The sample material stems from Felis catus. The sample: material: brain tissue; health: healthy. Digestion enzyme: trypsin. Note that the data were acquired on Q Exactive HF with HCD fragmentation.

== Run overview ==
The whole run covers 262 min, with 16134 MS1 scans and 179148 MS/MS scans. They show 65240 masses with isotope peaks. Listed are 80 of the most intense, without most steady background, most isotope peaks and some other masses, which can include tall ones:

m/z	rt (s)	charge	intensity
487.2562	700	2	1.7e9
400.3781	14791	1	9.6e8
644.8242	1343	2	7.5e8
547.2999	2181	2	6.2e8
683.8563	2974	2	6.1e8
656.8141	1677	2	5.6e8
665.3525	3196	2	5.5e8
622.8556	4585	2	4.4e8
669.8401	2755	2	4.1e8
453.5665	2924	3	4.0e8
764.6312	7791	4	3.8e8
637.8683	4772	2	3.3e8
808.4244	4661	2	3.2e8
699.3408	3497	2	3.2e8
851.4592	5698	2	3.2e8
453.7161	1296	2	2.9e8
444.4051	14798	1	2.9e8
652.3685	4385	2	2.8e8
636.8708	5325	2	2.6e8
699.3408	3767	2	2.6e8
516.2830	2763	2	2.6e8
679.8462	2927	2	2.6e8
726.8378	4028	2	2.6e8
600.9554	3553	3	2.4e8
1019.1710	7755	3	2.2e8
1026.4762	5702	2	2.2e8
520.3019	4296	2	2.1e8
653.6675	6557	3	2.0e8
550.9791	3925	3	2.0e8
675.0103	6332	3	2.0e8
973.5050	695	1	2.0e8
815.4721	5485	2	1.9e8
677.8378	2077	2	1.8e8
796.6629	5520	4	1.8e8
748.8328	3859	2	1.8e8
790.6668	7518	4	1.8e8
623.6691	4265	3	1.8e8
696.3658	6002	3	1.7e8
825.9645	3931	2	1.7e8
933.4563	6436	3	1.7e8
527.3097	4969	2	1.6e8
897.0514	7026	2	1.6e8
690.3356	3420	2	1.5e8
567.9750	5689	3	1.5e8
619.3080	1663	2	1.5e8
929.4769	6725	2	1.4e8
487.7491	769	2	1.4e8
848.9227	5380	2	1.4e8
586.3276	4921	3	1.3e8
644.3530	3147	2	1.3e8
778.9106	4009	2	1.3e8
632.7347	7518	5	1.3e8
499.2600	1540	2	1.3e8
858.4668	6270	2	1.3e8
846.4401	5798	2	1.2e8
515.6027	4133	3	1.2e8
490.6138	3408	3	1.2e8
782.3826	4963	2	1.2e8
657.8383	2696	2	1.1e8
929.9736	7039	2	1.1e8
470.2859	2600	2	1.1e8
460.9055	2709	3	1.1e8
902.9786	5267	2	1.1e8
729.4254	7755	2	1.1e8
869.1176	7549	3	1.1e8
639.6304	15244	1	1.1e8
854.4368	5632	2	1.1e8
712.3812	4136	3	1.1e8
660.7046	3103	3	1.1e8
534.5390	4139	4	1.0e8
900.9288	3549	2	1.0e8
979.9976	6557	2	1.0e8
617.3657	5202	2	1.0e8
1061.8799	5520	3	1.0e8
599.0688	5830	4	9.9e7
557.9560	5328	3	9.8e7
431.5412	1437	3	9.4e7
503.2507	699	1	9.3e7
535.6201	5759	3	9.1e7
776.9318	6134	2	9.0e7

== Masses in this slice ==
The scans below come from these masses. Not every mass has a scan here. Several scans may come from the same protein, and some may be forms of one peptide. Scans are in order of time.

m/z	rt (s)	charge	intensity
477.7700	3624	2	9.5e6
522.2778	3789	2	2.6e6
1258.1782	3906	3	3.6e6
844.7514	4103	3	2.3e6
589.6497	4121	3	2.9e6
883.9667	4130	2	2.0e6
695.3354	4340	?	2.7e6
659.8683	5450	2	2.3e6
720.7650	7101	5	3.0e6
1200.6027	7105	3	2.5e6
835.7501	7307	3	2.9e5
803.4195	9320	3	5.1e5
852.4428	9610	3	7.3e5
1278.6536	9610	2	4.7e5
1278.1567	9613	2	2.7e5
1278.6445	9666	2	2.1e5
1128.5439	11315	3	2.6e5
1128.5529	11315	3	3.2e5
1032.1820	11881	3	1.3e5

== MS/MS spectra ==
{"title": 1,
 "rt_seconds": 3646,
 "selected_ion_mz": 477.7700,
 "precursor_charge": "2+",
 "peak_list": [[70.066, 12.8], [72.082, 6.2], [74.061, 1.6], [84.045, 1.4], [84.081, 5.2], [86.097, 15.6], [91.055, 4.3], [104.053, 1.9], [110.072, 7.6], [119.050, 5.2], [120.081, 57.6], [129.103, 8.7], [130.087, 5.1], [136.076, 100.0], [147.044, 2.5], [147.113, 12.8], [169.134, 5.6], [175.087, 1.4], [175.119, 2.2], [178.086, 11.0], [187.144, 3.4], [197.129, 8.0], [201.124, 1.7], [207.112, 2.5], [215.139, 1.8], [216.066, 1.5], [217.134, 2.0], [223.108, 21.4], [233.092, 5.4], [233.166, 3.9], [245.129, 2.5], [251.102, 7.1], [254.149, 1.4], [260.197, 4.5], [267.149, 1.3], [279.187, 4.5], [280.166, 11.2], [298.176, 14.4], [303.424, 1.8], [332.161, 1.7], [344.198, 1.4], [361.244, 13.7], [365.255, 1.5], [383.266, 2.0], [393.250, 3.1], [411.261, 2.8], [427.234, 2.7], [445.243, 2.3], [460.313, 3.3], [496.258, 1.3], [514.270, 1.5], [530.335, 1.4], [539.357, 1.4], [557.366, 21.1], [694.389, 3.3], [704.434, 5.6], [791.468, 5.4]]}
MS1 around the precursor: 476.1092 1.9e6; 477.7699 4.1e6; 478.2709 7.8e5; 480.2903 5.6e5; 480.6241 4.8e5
ID: YSFPSLLK
Reliability: leaning
Alternatives: YSPFSLLK [doubtful]
Annotated peaks, taking the likeliest candidate: {"imm Y": 136.076, "imm F": 120.081, "a2+": 223.108, "y5+": 557.366, "imm L/I": 86.097, "PSL internal": 298.176, "imm P": 70.066, "y1+": 147.113, "PSL-H2O internal": 280.166, "y1-H2O+": 129.103, "b2+": 251.102, "y6+": 704.434, "b2-H2O+": 233.092, "y7+": 791.468, "imm K-NH3": 84.081, "y1-NH3+": 130.087, "y5++": 279.187, "y2+": 260.197, "y4+": 460.313, "PSLL internal": 411.261, "FP internal": 245.129, "FPSL internal": 445.243, "FP-CO internal": 217.134, "SL internal": 201.124, "SFP internal": 332.161, "y5-H2O+": 539.357}

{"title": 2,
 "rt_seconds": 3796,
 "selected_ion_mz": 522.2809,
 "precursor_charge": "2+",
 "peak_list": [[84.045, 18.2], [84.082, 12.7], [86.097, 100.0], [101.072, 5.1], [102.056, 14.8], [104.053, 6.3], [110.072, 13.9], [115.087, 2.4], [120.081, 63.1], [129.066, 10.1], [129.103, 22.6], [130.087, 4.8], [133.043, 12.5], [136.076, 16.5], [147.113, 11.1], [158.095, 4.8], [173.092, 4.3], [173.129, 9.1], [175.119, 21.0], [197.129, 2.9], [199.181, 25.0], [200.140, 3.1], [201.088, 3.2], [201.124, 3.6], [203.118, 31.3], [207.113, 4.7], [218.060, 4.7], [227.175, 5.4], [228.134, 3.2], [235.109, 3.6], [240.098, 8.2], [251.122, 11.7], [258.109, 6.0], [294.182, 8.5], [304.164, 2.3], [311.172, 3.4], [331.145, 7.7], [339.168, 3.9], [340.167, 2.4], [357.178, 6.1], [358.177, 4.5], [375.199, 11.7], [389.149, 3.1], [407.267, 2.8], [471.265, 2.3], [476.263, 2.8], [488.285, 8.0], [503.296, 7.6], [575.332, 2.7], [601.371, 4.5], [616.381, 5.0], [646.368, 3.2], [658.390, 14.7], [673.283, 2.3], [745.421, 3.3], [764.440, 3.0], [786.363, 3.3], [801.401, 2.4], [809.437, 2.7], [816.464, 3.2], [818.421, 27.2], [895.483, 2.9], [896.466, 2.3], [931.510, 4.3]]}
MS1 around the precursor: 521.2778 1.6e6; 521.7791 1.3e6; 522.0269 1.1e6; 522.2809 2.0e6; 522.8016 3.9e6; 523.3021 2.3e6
ID: FSYAVFGPR
Reliability: fairly confident
From: Ig-like domain-containing protein (IGSF8, A0ABI7WWK5)
Annotated peaks: {"imm F": 120.081, "y1+": 175.119, "imm Y": 136.076, "y1-NH3+": 158.095, "a2+": 207.113, "b2+": 235.109, "y6+": 646.368, "y4+": 476.263, "y7+": 809.437, "y5+": 575.332, "y8+": 896.466}

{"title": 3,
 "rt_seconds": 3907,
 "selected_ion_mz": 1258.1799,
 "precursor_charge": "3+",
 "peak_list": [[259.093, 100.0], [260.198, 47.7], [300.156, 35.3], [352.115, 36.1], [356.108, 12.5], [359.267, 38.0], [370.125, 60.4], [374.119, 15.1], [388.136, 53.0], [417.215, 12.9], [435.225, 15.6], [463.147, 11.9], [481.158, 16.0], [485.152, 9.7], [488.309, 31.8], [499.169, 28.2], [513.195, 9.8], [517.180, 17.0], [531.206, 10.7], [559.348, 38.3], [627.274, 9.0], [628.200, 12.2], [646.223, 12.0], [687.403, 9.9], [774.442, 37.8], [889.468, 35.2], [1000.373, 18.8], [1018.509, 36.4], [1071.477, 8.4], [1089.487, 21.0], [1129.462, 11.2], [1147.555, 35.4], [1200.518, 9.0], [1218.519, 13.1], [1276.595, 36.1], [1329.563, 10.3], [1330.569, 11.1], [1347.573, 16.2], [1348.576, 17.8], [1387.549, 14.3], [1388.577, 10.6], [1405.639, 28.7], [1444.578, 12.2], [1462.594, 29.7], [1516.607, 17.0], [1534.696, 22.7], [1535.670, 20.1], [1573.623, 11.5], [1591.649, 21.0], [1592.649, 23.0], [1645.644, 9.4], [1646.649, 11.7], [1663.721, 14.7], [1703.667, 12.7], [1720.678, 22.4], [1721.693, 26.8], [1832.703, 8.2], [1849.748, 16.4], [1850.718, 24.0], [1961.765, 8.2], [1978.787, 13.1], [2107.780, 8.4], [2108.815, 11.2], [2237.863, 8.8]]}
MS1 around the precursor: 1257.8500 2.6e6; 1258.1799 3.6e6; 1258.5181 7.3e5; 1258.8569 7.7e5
ID: ELGYPREEDEEDEEEEEEEEEEEDSQAEVLK picked at isotope +2
Reliability: confident
From: Protein phosphatase 1 regulatory subunit 1B (PPP1R1B, A0ABI7ZN14)
Annotated peaks: {"EE internal": 259.093, "EEE-H2O internal": 370.125, "EEE internal": 388.136, "y2+": 260.198, "y5+": 559.348, "y3+": 359.267, "y7+": 774.442, "y9+": 1018.509, "y11+": 1276.595, "y10+": 1147.555, "b3+": 300.156, "y8+": 889.468, "y4+": 488.309, "b12+": 1462.594, "y12+": 1405.639, "b14+ 13C": 1721.693, "b13+ 13C": 1592.649, "y13+": 1534.696, "b14+": 1720.678, "b9+": 1089.487, "b13+": 1591.649, "b11+ 13C": 1348.576, "EEEE internal": 517.180, "b15+": 1849.748, "b11+": 1347.573, "EED internal": 374.119, "y14+": 1663.721, "b16+": 1978.787, "b10+": 1218.519, "b14-NH3+": 1703.667, "EED-H2O internal": 356.108, "b12-H2O+": 1444.578, "b13-H2O+": 1573.623, "b11-H2O+ 13C": 1330.569, "b11-H2O+": 1329.563, "y6+": 687.403, "y27-H2O++": 1645.644, "PREED internal": 627.274, "b10-H2O+": 1200.518, "b9-H2O+": 1071.477, "b16-NH3+": 1961.765, "b15-NH3+": 1832.703}

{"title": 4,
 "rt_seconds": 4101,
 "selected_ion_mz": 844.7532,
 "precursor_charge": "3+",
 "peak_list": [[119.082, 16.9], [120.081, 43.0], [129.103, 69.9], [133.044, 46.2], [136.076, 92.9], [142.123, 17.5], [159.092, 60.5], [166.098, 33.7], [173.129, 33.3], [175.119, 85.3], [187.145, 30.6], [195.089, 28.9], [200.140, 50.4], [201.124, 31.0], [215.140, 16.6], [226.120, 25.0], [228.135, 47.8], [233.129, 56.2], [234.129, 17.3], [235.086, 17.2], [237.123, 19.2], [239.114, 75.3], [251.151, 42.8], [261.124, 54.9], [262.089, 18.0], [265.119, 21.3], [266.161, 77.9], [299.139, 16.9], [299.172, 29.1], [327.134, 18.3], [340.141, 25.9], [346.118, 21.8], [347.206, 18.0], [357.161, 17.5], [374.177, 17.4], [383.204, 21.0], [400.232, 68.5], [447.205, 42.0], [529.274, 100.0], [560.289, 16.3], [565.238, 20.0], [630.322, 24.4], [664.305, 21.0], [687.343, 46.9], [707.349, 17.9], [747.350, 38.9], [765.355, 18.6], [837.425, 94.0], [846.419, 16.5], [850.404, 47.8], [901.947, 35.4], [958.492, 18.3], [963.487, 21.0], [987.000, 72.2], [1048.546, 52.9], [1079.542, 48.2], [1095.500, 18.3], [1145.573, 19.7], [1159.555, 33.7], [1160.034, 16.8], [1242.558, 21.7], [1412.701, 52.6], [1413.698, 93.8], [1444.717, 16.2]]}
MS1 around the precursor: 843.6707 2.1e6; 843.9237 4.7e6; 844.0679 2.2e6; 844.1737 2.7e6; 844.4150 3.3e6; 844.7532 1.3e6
ID: ITC[Carbamidomethyl]GQGLEGPWERPPPLDEPQR
Reliability: fairly confident
From: Protein phosphatase 1 regulatory subunit 1B (PPP1R1B, A0ABI7ZN14)
Annotated peaks: {"y4+": 529.274, "y14++": 837.425, "y1+": 175.119, "y17++": 987.000, "y3+": 400.232, "imm W": 159.092, "y9+": 1048.546, "y19++": 1079.542, "imm C(cam)": 133.044, "y15++": 901.947, "y20++": 1159.555, "a2+": 187.145, "QGL internal": 299.172, "C[Carbamidomethyl]GQ internal": 346.118, "y3-NH3+": 383.204, "y16++": 958.492, "b3-H2O+": 357.161, "b2+": 215.140}

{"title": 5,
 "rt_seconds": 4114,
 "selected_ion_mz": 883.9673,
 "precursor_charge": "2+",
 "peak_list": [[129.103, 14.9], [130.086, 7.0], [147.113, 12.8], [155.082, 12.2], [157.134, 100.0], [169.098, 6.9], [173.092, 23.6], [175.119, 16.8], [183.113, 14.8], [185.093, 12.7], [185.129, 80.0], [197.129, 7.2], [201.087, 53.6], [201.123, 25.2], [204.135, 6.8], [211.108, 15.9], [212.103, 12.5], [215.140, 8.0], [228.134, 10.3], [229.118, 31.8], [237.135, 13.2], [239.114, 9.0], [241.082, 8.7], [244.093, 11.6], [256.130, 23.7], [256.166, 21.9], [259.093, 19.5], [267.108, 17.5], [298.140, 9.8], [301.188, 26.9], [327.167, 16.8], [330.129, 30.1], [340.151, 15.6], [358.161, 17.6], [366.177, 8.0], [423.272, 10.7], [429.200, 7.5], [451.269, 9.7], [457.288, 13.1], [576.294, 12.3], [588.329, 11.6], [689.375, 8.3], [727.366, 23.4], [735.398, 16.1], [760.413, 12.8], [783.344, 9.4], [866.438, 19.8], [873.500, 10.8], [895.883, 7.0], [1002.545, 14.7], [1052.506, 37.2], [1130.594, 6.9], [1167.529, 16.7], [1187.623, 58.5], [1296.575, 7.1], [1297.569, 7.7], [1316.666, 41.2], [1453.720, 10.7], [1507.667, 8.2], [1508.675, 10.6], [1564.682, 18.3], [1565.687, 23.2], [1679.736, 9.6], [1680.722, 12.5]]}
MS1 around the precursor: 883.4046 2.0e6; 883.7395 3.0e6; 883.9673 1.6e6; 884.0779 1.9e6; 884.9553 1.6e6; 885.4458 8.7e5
ID: LTVHEGQELALGC[Carbamidomethyl]LAR
Reliability: confident
From: Ig-like domain-containing protein (IGSF8, A0ABI7WWK5)
Annotated peaks: {"y11+": 1187.623, "y12+": 1316.666, "y13++": 727.366, "y1+": 175.119, "y9+": 1002.545, "y7+": 760.413, "y5+": 576.294, "y8+": 873.500, "y13+": 1453.720, "a4+": 423.272, "b4+": 451.269, "y6+": 689.375, "b2+": 215.140, "VHE internal": 366.177, "b2-H2O+": 197.129, "y10+": 1130.594}

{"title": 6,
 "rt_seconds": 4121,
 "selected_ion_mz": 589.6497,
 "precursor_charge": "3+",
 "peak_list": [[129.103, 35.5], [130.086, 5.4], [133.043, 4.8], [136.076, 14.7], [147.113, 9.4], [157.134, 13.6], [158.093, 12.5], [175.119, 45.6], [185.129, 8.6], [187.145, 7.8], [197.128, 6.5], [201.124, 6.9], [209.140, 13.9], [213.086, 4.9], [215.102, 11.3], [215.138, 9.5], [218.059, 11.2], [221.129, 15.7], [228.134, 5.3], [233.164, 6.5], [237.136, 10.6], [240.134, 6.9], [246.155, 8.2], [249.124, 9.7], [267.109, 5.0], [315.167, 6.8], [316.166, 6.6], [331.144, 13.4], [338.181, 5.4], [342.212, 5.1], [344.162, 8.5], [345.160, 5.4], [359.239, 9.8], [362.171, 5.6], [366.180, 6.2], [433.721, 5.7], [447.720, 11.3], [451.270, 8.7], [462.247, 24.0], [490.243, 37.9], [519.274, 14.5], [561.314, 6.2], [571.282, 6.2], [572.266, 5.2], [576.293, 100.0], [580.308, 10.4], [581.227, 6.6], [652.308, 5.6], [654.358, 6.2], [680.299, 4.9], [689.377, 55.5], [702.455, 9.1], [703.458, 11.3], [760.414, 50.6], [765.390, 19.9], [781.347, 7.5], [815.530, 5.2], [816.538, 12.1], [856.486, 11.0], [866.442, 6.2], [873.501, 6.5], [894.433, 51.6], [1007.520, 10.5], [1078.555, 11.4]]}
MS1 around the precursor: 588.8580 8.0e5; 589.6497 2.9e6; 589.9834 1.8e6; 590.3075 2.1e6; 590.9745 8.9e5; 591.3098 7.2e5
The same neutral mass as scan 5, at another charge and at about the same time. The peaks in common include scan 5's b2+, b4+, y1+, y5+, y6+, y7+ and y8+.
ID: LTVHEGQELALGC[Carbamidomethyl]LAR
Reliability: confident
From: Ig-like domain-containing protein (IGSF8, A0ABI7WWK5)
Annotated peaks: {"y5+": 576.293, "y6+": 689.377, "b8+": 894.433, "y7+": 760.414, "y1+": 175.119, "b7+": 765.390, "y4+": 519.274, "VH-CO internal": 209.140, "LA-CO internal": 157.134, "LGC[Carbamidomethyl] internal": 331.144, "y1-NH3+": 158.093, "b10+": 1078.555, "b8++": 447.720, "GC[Carbamidomethyl] internal": 218.059, "VH internal": 237.136, "b9+": 1007.520, "b5+": 580.308, "y3+": 359.239, "b2+": 215.138, "b4+": 451.270, "LA internal": 185.129, "y2+": 246.155, "a2+": 187.145, "TV internal": 201.124, "b2-H2O+": 197.128, "y8+": 873.501, "VHE internal": 366.180, "a8+": 866.442, "TVH internal": 338.181, "C[Carbamidomethyl]LA internal": 345.160, "y3-NH3+": 342.212, "HE internal": 267.109, "imm C(cam)": 133.043}

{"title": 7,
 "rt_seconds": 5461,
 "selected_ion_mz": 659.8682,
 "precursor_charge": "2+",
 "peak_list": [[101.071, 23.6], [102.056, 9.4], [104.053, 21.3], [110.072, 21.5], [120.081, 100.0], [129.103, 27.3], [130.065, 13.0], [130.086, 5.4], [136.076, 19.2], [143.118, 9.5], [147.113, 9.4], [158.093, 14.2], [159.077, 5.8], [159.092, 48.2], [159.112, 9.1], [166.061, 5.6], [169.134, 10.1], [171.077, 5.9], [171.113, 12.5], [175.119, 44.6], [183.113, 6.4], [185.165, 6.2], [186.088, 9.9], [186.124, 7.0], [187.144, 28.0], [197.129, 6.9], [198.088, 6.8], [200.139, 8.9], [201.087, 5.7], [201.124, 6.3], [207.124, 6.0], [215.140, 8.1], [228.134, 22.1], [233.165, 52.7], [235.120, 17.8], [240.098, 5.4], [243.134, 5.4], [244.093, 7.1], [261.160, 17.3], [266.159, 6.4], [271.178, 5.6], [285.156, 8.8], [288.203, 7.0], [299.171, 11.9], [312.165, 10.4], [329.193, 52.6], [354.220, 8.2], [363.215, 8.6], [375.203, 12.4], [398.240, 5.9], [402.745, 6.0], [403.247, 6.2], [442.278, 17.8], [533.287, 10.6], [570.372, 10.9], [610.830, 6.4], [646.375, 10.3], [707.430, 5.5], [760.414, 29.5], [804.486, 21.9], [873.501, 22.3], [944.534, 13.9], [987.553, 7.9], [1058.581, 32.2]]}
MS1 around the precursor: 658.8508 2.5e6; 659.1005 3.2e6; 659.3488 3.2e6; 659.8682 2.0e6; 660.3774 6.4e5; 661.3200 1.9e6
ID: FLNALNLNMIR
Reliability: confident
From: 3-hydroxyisobutyryl-CoA hydrolase (HIBCH, A0ABI7ZCK7)
Annotated peaks: {"imm F": 120.081, "a2+": 233.165, "y1+": 175.119, "y9+": 1058.581, "y6+": 760.414, "y7+": 873.501, "imm M": 104.053, "b2+": 261.160, "y1-NH3+": 158.093, "y8+": 944.534, "b3+": 375.203, "LNA internal": 299.171, "y4+": 533.287, "y5+": 646.375, "y2+": 288.203, "y2-NH3+": 271.178}

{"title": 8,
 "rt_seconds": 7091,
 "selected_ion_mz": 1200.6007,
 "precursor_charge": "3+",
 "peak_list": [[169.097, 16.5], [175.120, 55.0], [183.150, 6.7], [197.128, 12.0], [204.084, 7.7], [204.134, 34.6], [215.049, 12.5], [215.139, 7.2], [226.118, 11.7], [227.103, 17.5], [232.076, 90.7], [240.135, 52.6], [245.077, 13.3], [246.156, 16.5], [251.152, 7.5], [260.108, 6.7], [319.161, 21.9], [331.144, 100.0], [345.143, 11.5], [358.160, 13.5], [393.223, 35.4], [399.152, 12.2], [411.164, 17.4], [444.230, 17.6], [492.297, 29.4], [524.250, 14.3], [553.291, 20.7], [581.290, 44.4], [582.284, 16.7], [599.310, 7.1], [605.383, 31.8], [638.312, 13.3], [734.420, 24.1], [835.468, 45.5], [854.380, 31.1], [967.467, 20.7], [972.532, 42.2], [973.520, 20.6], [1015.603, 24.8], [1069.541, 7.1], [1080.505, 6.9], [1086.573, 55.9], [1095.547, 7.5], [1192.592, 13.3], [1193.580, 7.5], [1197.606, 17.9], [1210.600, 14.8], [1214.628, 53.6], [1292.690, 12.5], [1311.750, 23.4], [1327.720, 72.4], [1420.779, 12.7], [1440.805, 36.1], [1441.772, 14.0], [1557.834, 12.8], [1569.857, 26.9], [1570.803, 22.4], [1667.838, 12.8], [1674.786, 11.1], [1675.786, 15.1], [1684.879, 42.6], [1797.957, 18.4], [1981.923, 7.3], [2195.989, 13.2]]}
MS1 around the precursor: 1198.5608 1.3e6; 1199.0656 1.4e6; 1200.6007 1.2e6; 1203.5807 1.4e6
ID: AC[Carbamidomethyl]VIHGTDLKDFTSEQIDEILQNHTEIVFAR
Reliability: confident
From: Sodium/potassium-transporting ATPase subunit alpha (LOC101083636, A0ABI7YVU7)
Annotated peaks: {"b3+": 331.144, "b2+": 232.076, "y11+": 1327.720, "y9+": 1086.573, "y1+": 175.120, "y10+": 1214.628, "y7+": 835.468, "b5+": 581.290, "y14+": 1684.879, "y8+": 972.532, "y12+": 1440.805, "y3+": 393.223, "y5+": 605.383, "b8+": 854.380, "y4+": 492.297, "y13+": 1569.857, "y6+": 734.420, "a5+": 553.291, "b9+": 967.467, "y15+": 1797.957, "y10-NH3+": 1197.606, "b4+": 444.230, "HGTD internal": 411.164, "y2+": 246.156, "b15+ 13C": 1675.786, "b11+": 1210.600, "IDE internal": 358.160, "DE internal": 245.077, "b11-H2O+": 1192.592, "b6+": 638.312, "y14-NH3+": 1667.838, "SEQ internal": 345.143, "b15+": 1674.786, "a2+": 204.084, "b10+": 1095.547, "b21++": 1193.580, "IH internal": 251.152, "y9-NH3+": 1069.541, "y10-NH3++": 599.310, "b19++": 1080.505, "C[Carbamidomethyl]V internal": 260.108}

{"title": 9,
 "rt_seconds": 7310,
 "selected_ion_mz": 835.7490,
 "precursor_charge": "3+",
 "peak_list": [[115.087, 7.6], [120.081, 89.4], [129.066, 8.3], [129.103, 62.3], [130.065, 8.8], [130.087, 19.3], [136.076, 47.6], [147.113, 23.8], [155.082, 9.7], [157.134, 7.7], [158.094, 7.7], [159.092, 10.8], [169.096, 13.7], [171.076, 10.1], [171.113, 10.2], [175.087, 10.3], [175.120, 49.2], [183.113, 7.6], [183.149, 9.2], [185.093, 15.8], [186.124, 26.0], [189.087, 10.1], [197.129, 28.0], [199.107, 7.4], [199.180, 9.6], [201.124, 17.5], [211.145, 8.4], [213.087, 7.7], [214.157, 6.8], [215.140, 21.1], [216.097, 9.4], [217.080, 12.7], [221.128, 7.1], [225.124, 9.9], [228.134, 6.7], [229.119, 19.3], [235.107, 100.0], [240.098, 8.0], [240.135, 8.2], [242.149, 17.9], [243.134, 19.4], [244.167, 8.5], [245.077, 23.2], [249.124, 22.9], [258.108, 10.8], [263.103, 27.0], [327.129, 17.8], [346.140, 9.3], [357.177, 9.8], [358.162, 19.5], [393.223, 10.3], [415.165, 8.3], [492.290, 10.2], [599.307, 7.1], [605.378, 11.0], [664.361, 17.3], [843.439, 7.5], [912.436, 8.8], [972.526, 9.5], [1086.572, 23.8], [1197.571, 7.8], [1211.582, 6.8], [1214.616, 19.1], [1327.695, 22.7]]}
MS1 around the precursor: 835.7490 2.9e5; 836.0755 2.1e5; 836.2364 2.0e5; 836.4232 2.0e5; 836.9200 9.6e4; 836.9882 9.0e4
Against scan 8, the neutral mass is about 1094.56 Da lighter. Recurring here: that scan's y1+, y3+, y4+, y5+, y8+, y9+, y10+ and y11+.
ID: DFTSEQIDEILQNHTEIVFAR
Reliability: fairly confident
From: Sodium/potassium-transporting ATPase subunit alpha (LOC101083636, A0ABI7YVU7)
Annotated peaks: {"a2+": 235.107, "imm F": 120.081, "y1+": 175.120, "b2+": 263.103, "y9+": 1086.572, "y11+": 1327.695, "IDE internal": 358.162, "y10+": 1214.616, "y11++": 664.361, "y5+": 605.378, "y3+": 393.223, "y4+": 492.290, "QID internal": 357.177, "y8+": 972.526, "b3-H2O+": 346.140, "y1-NH3+": 158.094, "y10-NH3++": 599.307}

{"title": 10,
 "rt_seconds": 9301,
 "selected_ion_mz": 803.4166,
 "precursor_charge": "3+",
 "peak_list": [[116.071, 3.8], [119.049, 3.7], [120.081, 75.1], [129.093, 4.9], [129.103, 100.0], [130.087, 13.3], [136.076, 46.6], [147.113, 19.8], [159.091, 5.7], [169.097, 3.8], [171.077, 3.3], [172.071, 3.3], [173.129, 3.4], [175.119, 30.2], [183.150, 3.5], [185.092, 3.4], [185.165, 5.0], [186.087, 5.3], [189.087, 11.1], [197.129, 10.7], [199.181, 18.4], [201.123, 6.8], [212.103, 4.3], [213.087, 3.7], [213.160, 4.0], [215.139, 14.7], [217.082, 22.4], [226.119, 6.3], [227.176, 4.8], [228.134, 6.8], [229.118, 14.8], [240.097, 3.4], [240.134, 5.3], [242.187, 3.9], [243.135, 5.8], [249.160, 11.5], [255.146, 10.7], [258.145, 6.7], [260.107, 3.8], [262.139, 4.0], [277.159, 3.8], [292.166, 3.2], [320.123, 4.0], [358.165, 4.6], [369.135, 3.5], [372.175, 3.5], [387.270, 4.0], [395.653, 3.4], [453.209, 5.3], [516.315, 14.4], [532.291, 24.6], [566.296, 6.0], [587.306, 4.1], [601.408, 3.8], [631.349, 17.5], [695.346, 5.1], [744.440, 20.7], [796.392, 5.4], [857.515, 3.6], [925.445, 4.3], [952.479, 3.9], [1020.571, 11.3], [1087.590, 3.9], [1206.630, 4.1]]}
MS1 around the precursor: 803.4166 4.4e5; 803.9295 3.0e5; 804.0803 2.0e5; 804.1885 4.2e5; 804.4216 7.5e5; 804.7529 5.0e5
ID: SLHDLETFMQGEYLLDELVR
Reliability: fairly confident
From: Prokaryotic-type class I peptide chain release factors domain-containing protein (MTRF1L, A0ABI7XNB4)
Annotated peaks: {"imm F": 120.081, "imm Y": 136.076, "y1+": 175.119, "y5+": 631.349, "y4+": 516.315, "y8+": 1020.571, "b2+": 201.123, "b5+": 566.296, "b7+": 796.392, "b4+": 453.209, "b6+": 695.346, "b8-H2O+": 925.445, "y10+": 1206.630, "y3+": 387.270, "y7+": 857.515, "a2+": 173.129}

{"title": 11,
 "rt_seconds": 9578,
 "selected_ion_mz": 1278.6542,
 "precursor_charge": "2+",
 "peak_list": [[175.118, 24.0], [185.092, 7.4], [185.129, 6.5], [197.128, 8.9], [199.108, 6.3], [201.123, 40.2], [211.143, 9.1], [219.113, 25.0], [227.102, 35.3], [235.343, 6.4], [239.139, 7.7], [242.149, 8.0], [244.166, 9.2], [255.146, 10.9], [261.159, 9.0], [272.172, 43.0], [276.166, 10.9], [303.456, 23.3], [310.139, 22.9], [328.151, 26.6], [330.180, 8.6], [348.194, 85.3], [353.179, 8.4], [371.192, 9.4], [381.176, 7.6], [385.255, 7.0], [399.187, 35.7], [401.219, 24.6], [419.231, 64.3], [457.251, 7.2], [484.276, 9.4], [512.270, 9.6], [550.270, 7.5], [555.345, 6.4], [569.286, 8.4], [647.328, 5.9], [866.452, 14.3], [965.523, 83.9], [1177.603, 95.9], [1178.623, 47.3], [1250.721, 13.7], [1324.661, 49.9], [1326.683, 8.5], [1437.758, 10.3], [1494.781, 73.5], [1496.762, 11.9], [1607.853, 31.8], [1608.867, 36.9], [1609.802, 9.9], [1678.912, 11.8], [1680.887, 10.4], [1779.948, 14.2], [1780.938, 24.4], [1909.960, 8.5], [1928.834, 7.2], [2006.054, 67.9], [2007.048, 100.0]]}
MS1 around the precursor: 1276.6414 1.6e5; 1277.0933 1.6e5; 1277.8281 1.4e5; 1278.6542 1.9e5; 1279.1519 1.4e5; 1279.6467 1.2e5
ID: SLFAMPETAIGLFPDVGGGYFLPR picked at isotope +1
Reliability: confident
From: 3-hydroxyisobutyryl-CoA hydrolase (HIBCH, A0ABI7ZCK7)
Annotated peaks: {"y19+ 13C": 2007.048, "y11+": 1177.603, "b3+": 348.194, "y9+": 965.523, "y14+": 1494.781, "y19+": 2006.054, "b4+": 419.231, "y12+": 1324.661, "y2+": 272.172, "b2+": 201.123, "y15+ 13C": 1608.867, "PETA internal": 399.187, "PE internal": 227.102, "y15+": 1607.853, "PET internal": 328.151, "FA internal": 219.113, "b4-H2O+": 401.219, "y17+ 13C": 1780.938, "y1+": 175.118, "PET-H2O internal": 310.139, "y8+": 866.452, "y17+": 1779.948, "y16+": 1678.912, "y2-NH3+": 255.146, "y13+": 1437.758, "PETAI internal": 512.270, "LP internal": 211.143, "LF internal": 261.159, "b3-H2O+": 330.180, "AIG internal": 242.149, "b5+": 550.270, "y3+": 385.255, "AI internal": 185.129, "PE-CO internal": 199.108, "b6+": 647.328}

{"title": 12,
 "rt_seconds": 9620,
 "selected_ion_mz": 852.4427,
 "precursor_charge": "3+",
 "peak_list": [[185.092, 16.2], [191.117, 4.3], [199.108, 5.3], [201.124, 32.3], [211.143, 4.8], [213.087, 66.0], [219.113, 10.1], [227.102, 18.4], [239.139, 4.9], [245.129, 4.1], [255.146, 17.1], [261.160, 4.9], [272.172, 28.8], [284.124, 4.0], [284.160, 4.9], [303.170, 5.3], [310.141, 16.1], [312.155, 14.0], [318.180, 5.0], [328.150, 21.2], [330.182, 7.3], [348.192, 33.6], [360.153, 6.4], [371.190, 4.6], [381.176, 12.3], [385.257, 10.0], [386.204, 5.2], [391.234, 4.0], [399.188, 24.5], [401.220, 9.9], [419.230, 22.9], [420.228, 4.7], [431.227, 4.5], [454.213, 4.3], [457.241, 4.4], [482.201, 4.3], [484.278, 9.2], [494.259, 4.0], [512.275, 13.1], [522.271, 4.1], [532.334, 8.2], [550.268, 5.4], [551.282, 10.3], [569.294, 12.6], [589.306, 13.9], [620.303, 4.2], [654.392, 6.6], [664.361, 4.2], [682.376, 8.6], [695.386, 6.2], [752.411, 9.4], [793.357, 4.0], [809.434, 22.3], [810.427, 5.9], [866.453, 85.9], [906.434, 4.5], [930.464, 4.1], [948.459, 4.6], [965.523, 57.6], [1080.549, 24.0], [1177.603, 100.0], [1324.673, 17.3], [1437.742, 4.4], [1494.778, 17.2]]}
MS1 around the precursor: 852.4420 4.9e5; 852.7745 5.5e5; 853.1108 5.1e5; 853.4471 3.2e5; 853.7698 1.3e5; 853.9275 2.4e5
ID: SLFAMPETAIGLFPDVGGGYFLPR
Reliability: confident
From: 3-hydroxyisobutyryl-CoA hydrolase (HIBCH, A0ABI7ZCK7)
Annotated peaks: {"y11+": 1177.603, "y8+": 866.453, "PD internal": 213.087, "y9+": 965.523, "b3+": 348.192, "b2+": 201.124, "y2+": 272.172, "PETA internal": 399.188, "y10+": 1080.549, "b4+": 419.230, "y7+": 809.434, "PET internal": 328.150, "PE internal": 227.102, "y12+": 1324.673, "y14+": 1494.778, "y2-NH3+": 255.146, "PD-CO internal": 185.092, "PET-H2O internal": 310.141, "PDV internal": 312.155, "y11++": 589.306, "PETAI internal": 512.275, "PETAIG internal": 569.294, "FA internal": 219.113, "y3+": 385.257, "b4-H2O+": 401.220, "y6+": 752.411, "b3-H2O+": 330.182, "y5+": 695.386, "b5+": 550.268, "PE-CO internal": 199.108, "GLF internal": 318.180, "LF internal": 261.160, "LP internal": 211.143, "b9+": 948.459, "FA-CO internal": 191.117, "FP internal": 245.129, "a4+": 391.234}

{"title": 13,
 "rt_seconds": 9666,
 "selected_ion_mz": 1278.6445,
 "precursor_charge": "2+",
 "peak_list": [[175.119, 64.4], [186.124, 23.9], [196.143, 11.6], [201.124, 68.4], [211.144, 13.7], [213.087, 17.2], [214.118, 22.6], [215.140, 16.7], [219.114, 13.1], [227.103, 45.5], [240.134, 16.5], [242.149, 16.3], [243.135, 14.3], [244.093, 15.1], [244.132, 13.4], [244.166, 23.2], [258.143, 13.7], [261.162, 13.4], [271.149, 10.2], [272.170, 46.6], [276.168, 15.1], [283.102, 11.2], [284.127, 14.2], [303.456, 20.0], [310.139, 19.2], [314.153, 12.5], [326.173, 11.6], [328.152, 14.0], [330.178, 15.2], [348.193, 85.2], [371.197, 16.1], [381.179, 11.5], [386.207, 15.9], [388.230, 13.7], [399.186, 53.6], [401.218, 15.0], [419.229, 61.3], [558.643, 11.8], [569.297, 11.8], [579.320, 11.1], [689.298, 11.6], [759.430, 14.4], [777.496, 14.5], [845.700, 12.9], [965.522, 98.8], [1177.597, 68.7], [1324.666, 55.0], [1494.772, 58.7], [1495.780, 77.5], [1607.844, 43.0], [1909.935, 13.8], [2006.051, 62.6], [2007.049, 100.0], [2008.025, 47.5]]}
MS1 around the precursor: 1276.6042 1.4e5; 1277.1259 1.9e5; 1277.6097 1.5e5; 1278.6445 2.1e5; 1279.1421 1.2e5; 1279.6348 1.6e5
ID: SLFAMPETAIGLFPDVGGGYFLPR picked at isotope +1
Reliability: fairly confident
From: 3-hydroxyisobutyryl-CoA hydrolase (HIBCH, A0ABI7ZCK7)
Annotated peaks: {"y19+ 13C": 2007.049, "y9+": 965.522, "b3+": 348.193, "y14+ 13C": 1495.780, "y11+": 1177.597, "b2+": 201.124, "y1+": 175.119, "y19+": 2006.051, "b4+": 419.229, "y14+": 1494.772, "y12+": 1324.666, "PETA internal": 399.186, "y2+": 272.170, "PE internal": 227.103, "y15+": 1607.844, "VGG internal": 214.118, "PET-H2O internal": 310.139, "PD internal": 213.087, "AIG internal": 242.149, "b3-H2O+": 330.178, "b4-H2O+": 401.218, "PET internal": 328.152, "LP internal": 211.144, "LF internal": 261.162, "FA internal": 219.114, "PETAIG internal": 569.297}

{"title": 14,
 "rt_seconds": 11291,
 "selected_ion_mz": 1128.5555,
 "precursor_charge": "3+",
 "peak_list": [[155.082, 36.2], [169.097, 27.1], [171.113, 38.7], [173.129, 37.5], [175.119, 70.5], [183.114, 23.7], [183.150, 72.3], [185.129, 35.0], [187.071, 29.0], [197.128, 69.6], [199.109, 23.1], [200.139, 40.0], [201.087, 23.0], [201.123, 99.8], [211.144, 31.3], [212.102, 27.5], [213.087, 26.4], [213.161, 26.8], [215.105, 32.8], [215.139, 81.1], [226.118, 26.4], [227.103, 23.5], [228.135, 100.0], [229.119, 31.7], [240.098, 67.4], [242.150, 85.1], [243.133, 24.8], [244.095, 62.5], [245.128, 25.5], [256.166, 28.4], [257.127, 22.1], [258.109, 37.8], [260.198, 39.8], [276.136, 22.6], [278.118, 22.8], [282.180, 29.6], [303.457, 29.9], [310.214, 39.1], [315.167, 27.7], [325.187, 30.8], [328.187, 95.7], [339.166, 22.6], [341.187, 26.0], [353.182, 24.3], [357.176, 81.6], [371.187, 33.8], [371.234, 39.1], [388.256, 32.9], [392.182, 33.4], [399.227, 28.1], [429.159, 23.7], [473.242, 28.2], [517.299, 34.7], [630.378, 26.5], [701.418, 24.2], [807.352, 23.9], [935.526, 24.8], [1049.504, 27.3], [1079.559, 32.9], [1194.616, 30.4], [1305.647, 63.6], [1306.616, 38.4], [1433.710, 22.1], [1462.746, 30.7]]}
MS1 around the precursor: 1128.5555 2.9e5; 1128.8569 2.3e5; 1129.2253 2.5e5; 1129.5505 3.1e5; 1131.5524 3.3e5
ID: INSC[Carbamidomethyl]FSANTVEQIIENLQQDGSSFALEQLK
Reliability: fairly confident
From: 3-hydroxyisobutyryl-CoA hydrolase (HIBCH, A0ABI7ZCK7)
Annotated peaks: {"b2+": 228.135, "VEQ internal": 357.176, "y12-NH3+": 1305.647, "a2+": 200.139, "y2+": 260.198, "y3-NH3+": 371.234, "y4+": 517.299, "y3+": 388.256, "y10+": 1079.559, "y11+": 1194.616, "b3+": 315.167, "y5+": 630.378, "y8+": 935.526, "y6+": 701.418, "VEQ-H2O internal": 339.166, "y13-NH3+": 1433.710}

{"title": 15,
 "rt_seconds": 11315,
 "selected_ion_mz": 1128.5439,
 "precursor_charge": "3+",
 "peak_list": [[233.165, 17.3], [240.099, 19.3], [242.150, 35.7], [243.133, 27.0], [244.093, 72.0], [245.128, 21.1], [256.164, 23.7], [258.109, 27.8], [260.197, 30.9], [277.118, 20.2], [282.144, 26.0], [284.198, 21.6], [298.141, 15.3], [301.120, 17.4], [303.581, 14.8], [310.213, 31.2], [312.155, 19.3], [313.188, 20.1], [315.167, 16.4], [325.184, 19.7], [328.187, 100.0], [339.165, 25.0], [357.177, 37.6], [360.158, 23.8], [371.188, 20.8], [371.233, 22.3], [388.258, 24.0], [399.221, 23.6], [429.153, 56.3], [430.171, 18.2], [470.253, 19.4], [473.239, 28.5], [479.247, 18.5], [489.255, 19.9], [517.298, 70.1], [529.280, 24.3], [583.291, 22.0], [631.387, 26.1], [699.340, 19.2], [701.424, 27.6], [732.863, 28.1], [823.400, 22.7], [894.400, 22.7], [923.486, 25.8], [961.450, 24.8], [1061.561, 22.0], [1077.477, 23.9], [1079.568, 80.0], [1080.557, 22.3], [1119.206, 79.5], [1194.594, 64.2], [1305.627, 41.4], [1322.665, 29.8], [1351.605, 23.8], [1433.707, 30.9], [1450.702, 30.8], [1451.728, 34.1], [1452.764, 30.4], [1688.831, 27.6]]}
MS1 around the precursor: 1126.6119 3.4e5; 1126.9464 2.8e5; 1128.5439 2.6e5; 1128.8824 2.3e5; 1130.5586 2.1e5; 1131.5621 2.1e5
The same precursor as scan 14 and at about the same time. Shared peaks include that scan's b3+, y2+, y3+, y4+, y6+, y10+ and y11+.
ID: INSC[Carbamidomethyl]FSANTVEQIIENLQQDGSSFALEQLK
Reliability: fairly confident
From: 3-hydroxyisobutyryl-CoA hydrolase (HIBCH, A0ABI7ZCK7)
Annotated peaks: {"y10+": 1079.568, "y4+": 517.298, "y11+": 1194.594, "y12-NH3+": 1305.627, "VEQ internal": 357.177, "y2+": 260.197, "y13-NH3+": 1433.707, "y13+": 1450.702, "y12+": 1322.665, "y6+": 701.424, "VEQ-H2O internal": 339.165, "y3+": 388.258, "b10-NH3+": 1077.477, "b12+": 1351.605, "y3-NH3+": 371.233, "y10-H2O+": 1061.561, "b3+": 315.167, "b3-NH3+": 298.141}

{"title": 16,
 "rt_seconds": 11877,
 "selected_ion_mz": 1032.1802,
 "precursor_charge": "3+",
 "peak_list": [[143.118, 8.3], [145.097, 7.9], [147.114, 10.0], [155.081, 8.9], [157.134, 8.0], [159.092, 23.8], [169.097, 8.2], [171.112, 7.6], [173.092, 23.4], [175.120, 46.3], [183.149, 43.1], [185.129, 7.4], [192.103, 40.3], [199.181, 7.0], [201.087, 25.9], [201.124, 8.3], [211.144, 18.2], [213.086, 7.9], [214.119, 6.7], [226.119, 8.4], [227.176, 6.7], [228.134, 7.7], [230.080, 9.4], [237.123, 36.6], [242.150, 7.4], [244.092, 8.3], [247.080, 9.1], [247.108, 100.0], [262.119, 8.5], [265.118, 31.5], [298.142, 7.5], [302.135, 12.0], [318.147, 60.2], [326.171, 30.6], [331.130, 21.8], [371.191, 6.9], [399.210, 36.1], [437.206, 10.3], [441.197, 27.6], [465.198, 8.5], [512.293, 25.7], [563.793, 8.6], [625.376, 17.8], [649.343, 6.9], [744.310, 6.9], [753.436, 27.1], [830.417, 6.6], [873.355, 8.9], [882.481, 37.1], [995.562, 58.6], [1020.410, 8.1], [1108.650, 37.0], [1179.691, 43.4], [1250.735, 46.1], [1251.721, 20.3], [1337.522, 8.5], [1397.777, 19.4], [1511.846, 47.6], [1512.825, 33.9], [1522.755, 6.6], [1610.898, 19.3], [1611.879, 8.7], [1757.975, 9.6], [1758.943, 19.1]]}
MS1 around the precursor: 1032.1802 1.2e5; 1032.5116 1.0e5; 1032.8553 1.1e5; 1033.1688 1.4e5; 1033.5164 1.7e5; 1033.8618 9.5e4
ID: YTAEPIDDSSEEFVNFAAILEQILSHR
Reliability: confident
From: RUN domain-containing protein 3A (RUNDC3A, A0ABI7Y7Z0)
Annotated peaks: {"b2-H2O+": 247.108, "b3-H2O+": 318.147, "y8+": 995.562, "y13+": 1511.846, "y1+": 175.120, "y11+": 1250.735, "y10+": 1179.691, "PI-CO internal": 183.149, "y7+": 882.481, "y9+": 1108.650, "a2+": 237.123, "y3+": 399.210, "b2+": 265.118, "PID internal": 326.171, "PIDD internal": 441.197, "y6+": 753.436, "AE internal": 201.087, "y4+": 512.293, "TA internal": 173.092, "y12+": 1397.777, "y14+": 1610.898, "PI internal": 211.144, "y5+": 625.376, "TAE internal": 302.135, "a4+": 437.206, "y15+": 1757.975, "TA-H2O internal": 155.081, "NF internal": 262.119, "b4+": 465.198, "b12+": 1337.522, "LS internal": 201.124, "AI-CO internal": 157.134, "TA-CO internal": 145.097, "AEP internal": 298.142, "QI internal": 242.150, "AI internal": 185.129, "IL-CO internal": 199.181, "LEQ internal": 371.191, "IL internal": 227.176, "VN internal": 214.119}

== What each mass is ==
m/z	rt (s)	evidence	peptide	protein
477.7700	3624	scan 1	YSFPSLLK (uncertain)	-
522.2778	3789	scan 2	FSYAVFGPR	IGSF8
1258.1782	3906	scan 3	ELGYPREEDEEDEEEEEEEEEEEDSQAEVLK picked at isotope +2	PPP1R1B
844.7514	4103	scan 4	ITC[Carbamidomethyl]GQGLEGPWERPPPLDEPQR	PPP1R1B
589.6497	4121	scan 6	LTVHEGQELALGC[Carbamidomethyl]LAR	IGSF8
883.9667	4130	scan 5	LTVHEGQELALGC[Carbamidomethyl]LAR	IGSF8
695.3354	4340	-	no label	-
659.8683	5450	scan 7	FLNALNLNMIR	HIBCH
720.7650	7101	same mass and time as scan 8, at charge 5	AC[Carbamidomethyl]VIHGTDLKDFTSEQIDEILQNHTEIVFAR	Sodium/potassium-transporting ATPase subunit alpha (A0ABI7YVU7)
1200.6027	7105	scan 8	AC[Carbamidomethyl]VIHGTDLKDFTSEQIDEILQNHTEIVFAR	Sodium/potassium-transporting ATPase subunit alpha (A0ABI7YVU7)
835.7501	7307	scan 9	DFTSEQIDEILQNHTEIVFAR	Sodium/potassium-transporting ATPase subunit alpha (A0ABI7YVU7)
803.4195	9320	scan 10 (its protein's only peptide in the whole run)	SLHDLETFMQGEYLLDELVR	MTRF1L (rests on one peptide)
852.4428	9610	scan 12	SLFAMPETAIGLFPDVGGGYFLPR	HIBCH
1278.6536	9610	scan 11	SLFAMPETAIGLFPDVGGGYFLPR picked at isotope +1	HIBCH
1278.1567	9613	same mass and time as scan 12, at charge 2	SLFAMPETAIGLFPDVGGGYFLPR	HIBCH
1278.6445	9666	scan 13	SLFAMPETAIGLFPDVGGGYFLPR picked at isotope +1	HIBCH
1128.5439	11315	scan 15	INSC[Carbamidomethyl]FSANTVEQIIENLQQDGSSFALEQLK	HIBCH
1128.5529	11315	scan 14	INSC[Carbamidomethyl]FSANTVEQIIENLQQDGSSFALEQLK	HIBCH
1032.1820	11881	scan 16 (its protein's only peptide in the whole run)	YTAEPIDDSSEEFVNFAAILEQILSHR	RUNDC3A (rests on one peptide)

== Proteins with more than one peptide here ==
- Scans 2, 5 and 6: 2 peptides of Ig-like domain-containing protein (IGSF8, A0ABI7WWK5). These scans cover residues 103-111 and 191-206 of its 665 residues.
- Scans 3 and 4: 2 peptides of Protein phosphatase 1 regulatory subunit 1B (PPP1R1B, A0ABI7ZN14). These scans cover residues 113-143 and 153-174 of its 204 residues.
- Scans 7, 11, 12, 13, 14 and 15: 3 peptides of 3-hydroxyisobutyryl-CoA hydrolase (HIBCH, A0ABI7ZCK7). These scans cover residues 56-66, 163-186 and 300-329 of its 418 residues.
- Scans 8 and 9: 2 peptides of Sodium/potassium-transporting ATPase subunit alpha (LOC101083636, A0ABI7YVU7). These scans cover residues 653-683 of its 1036 residues.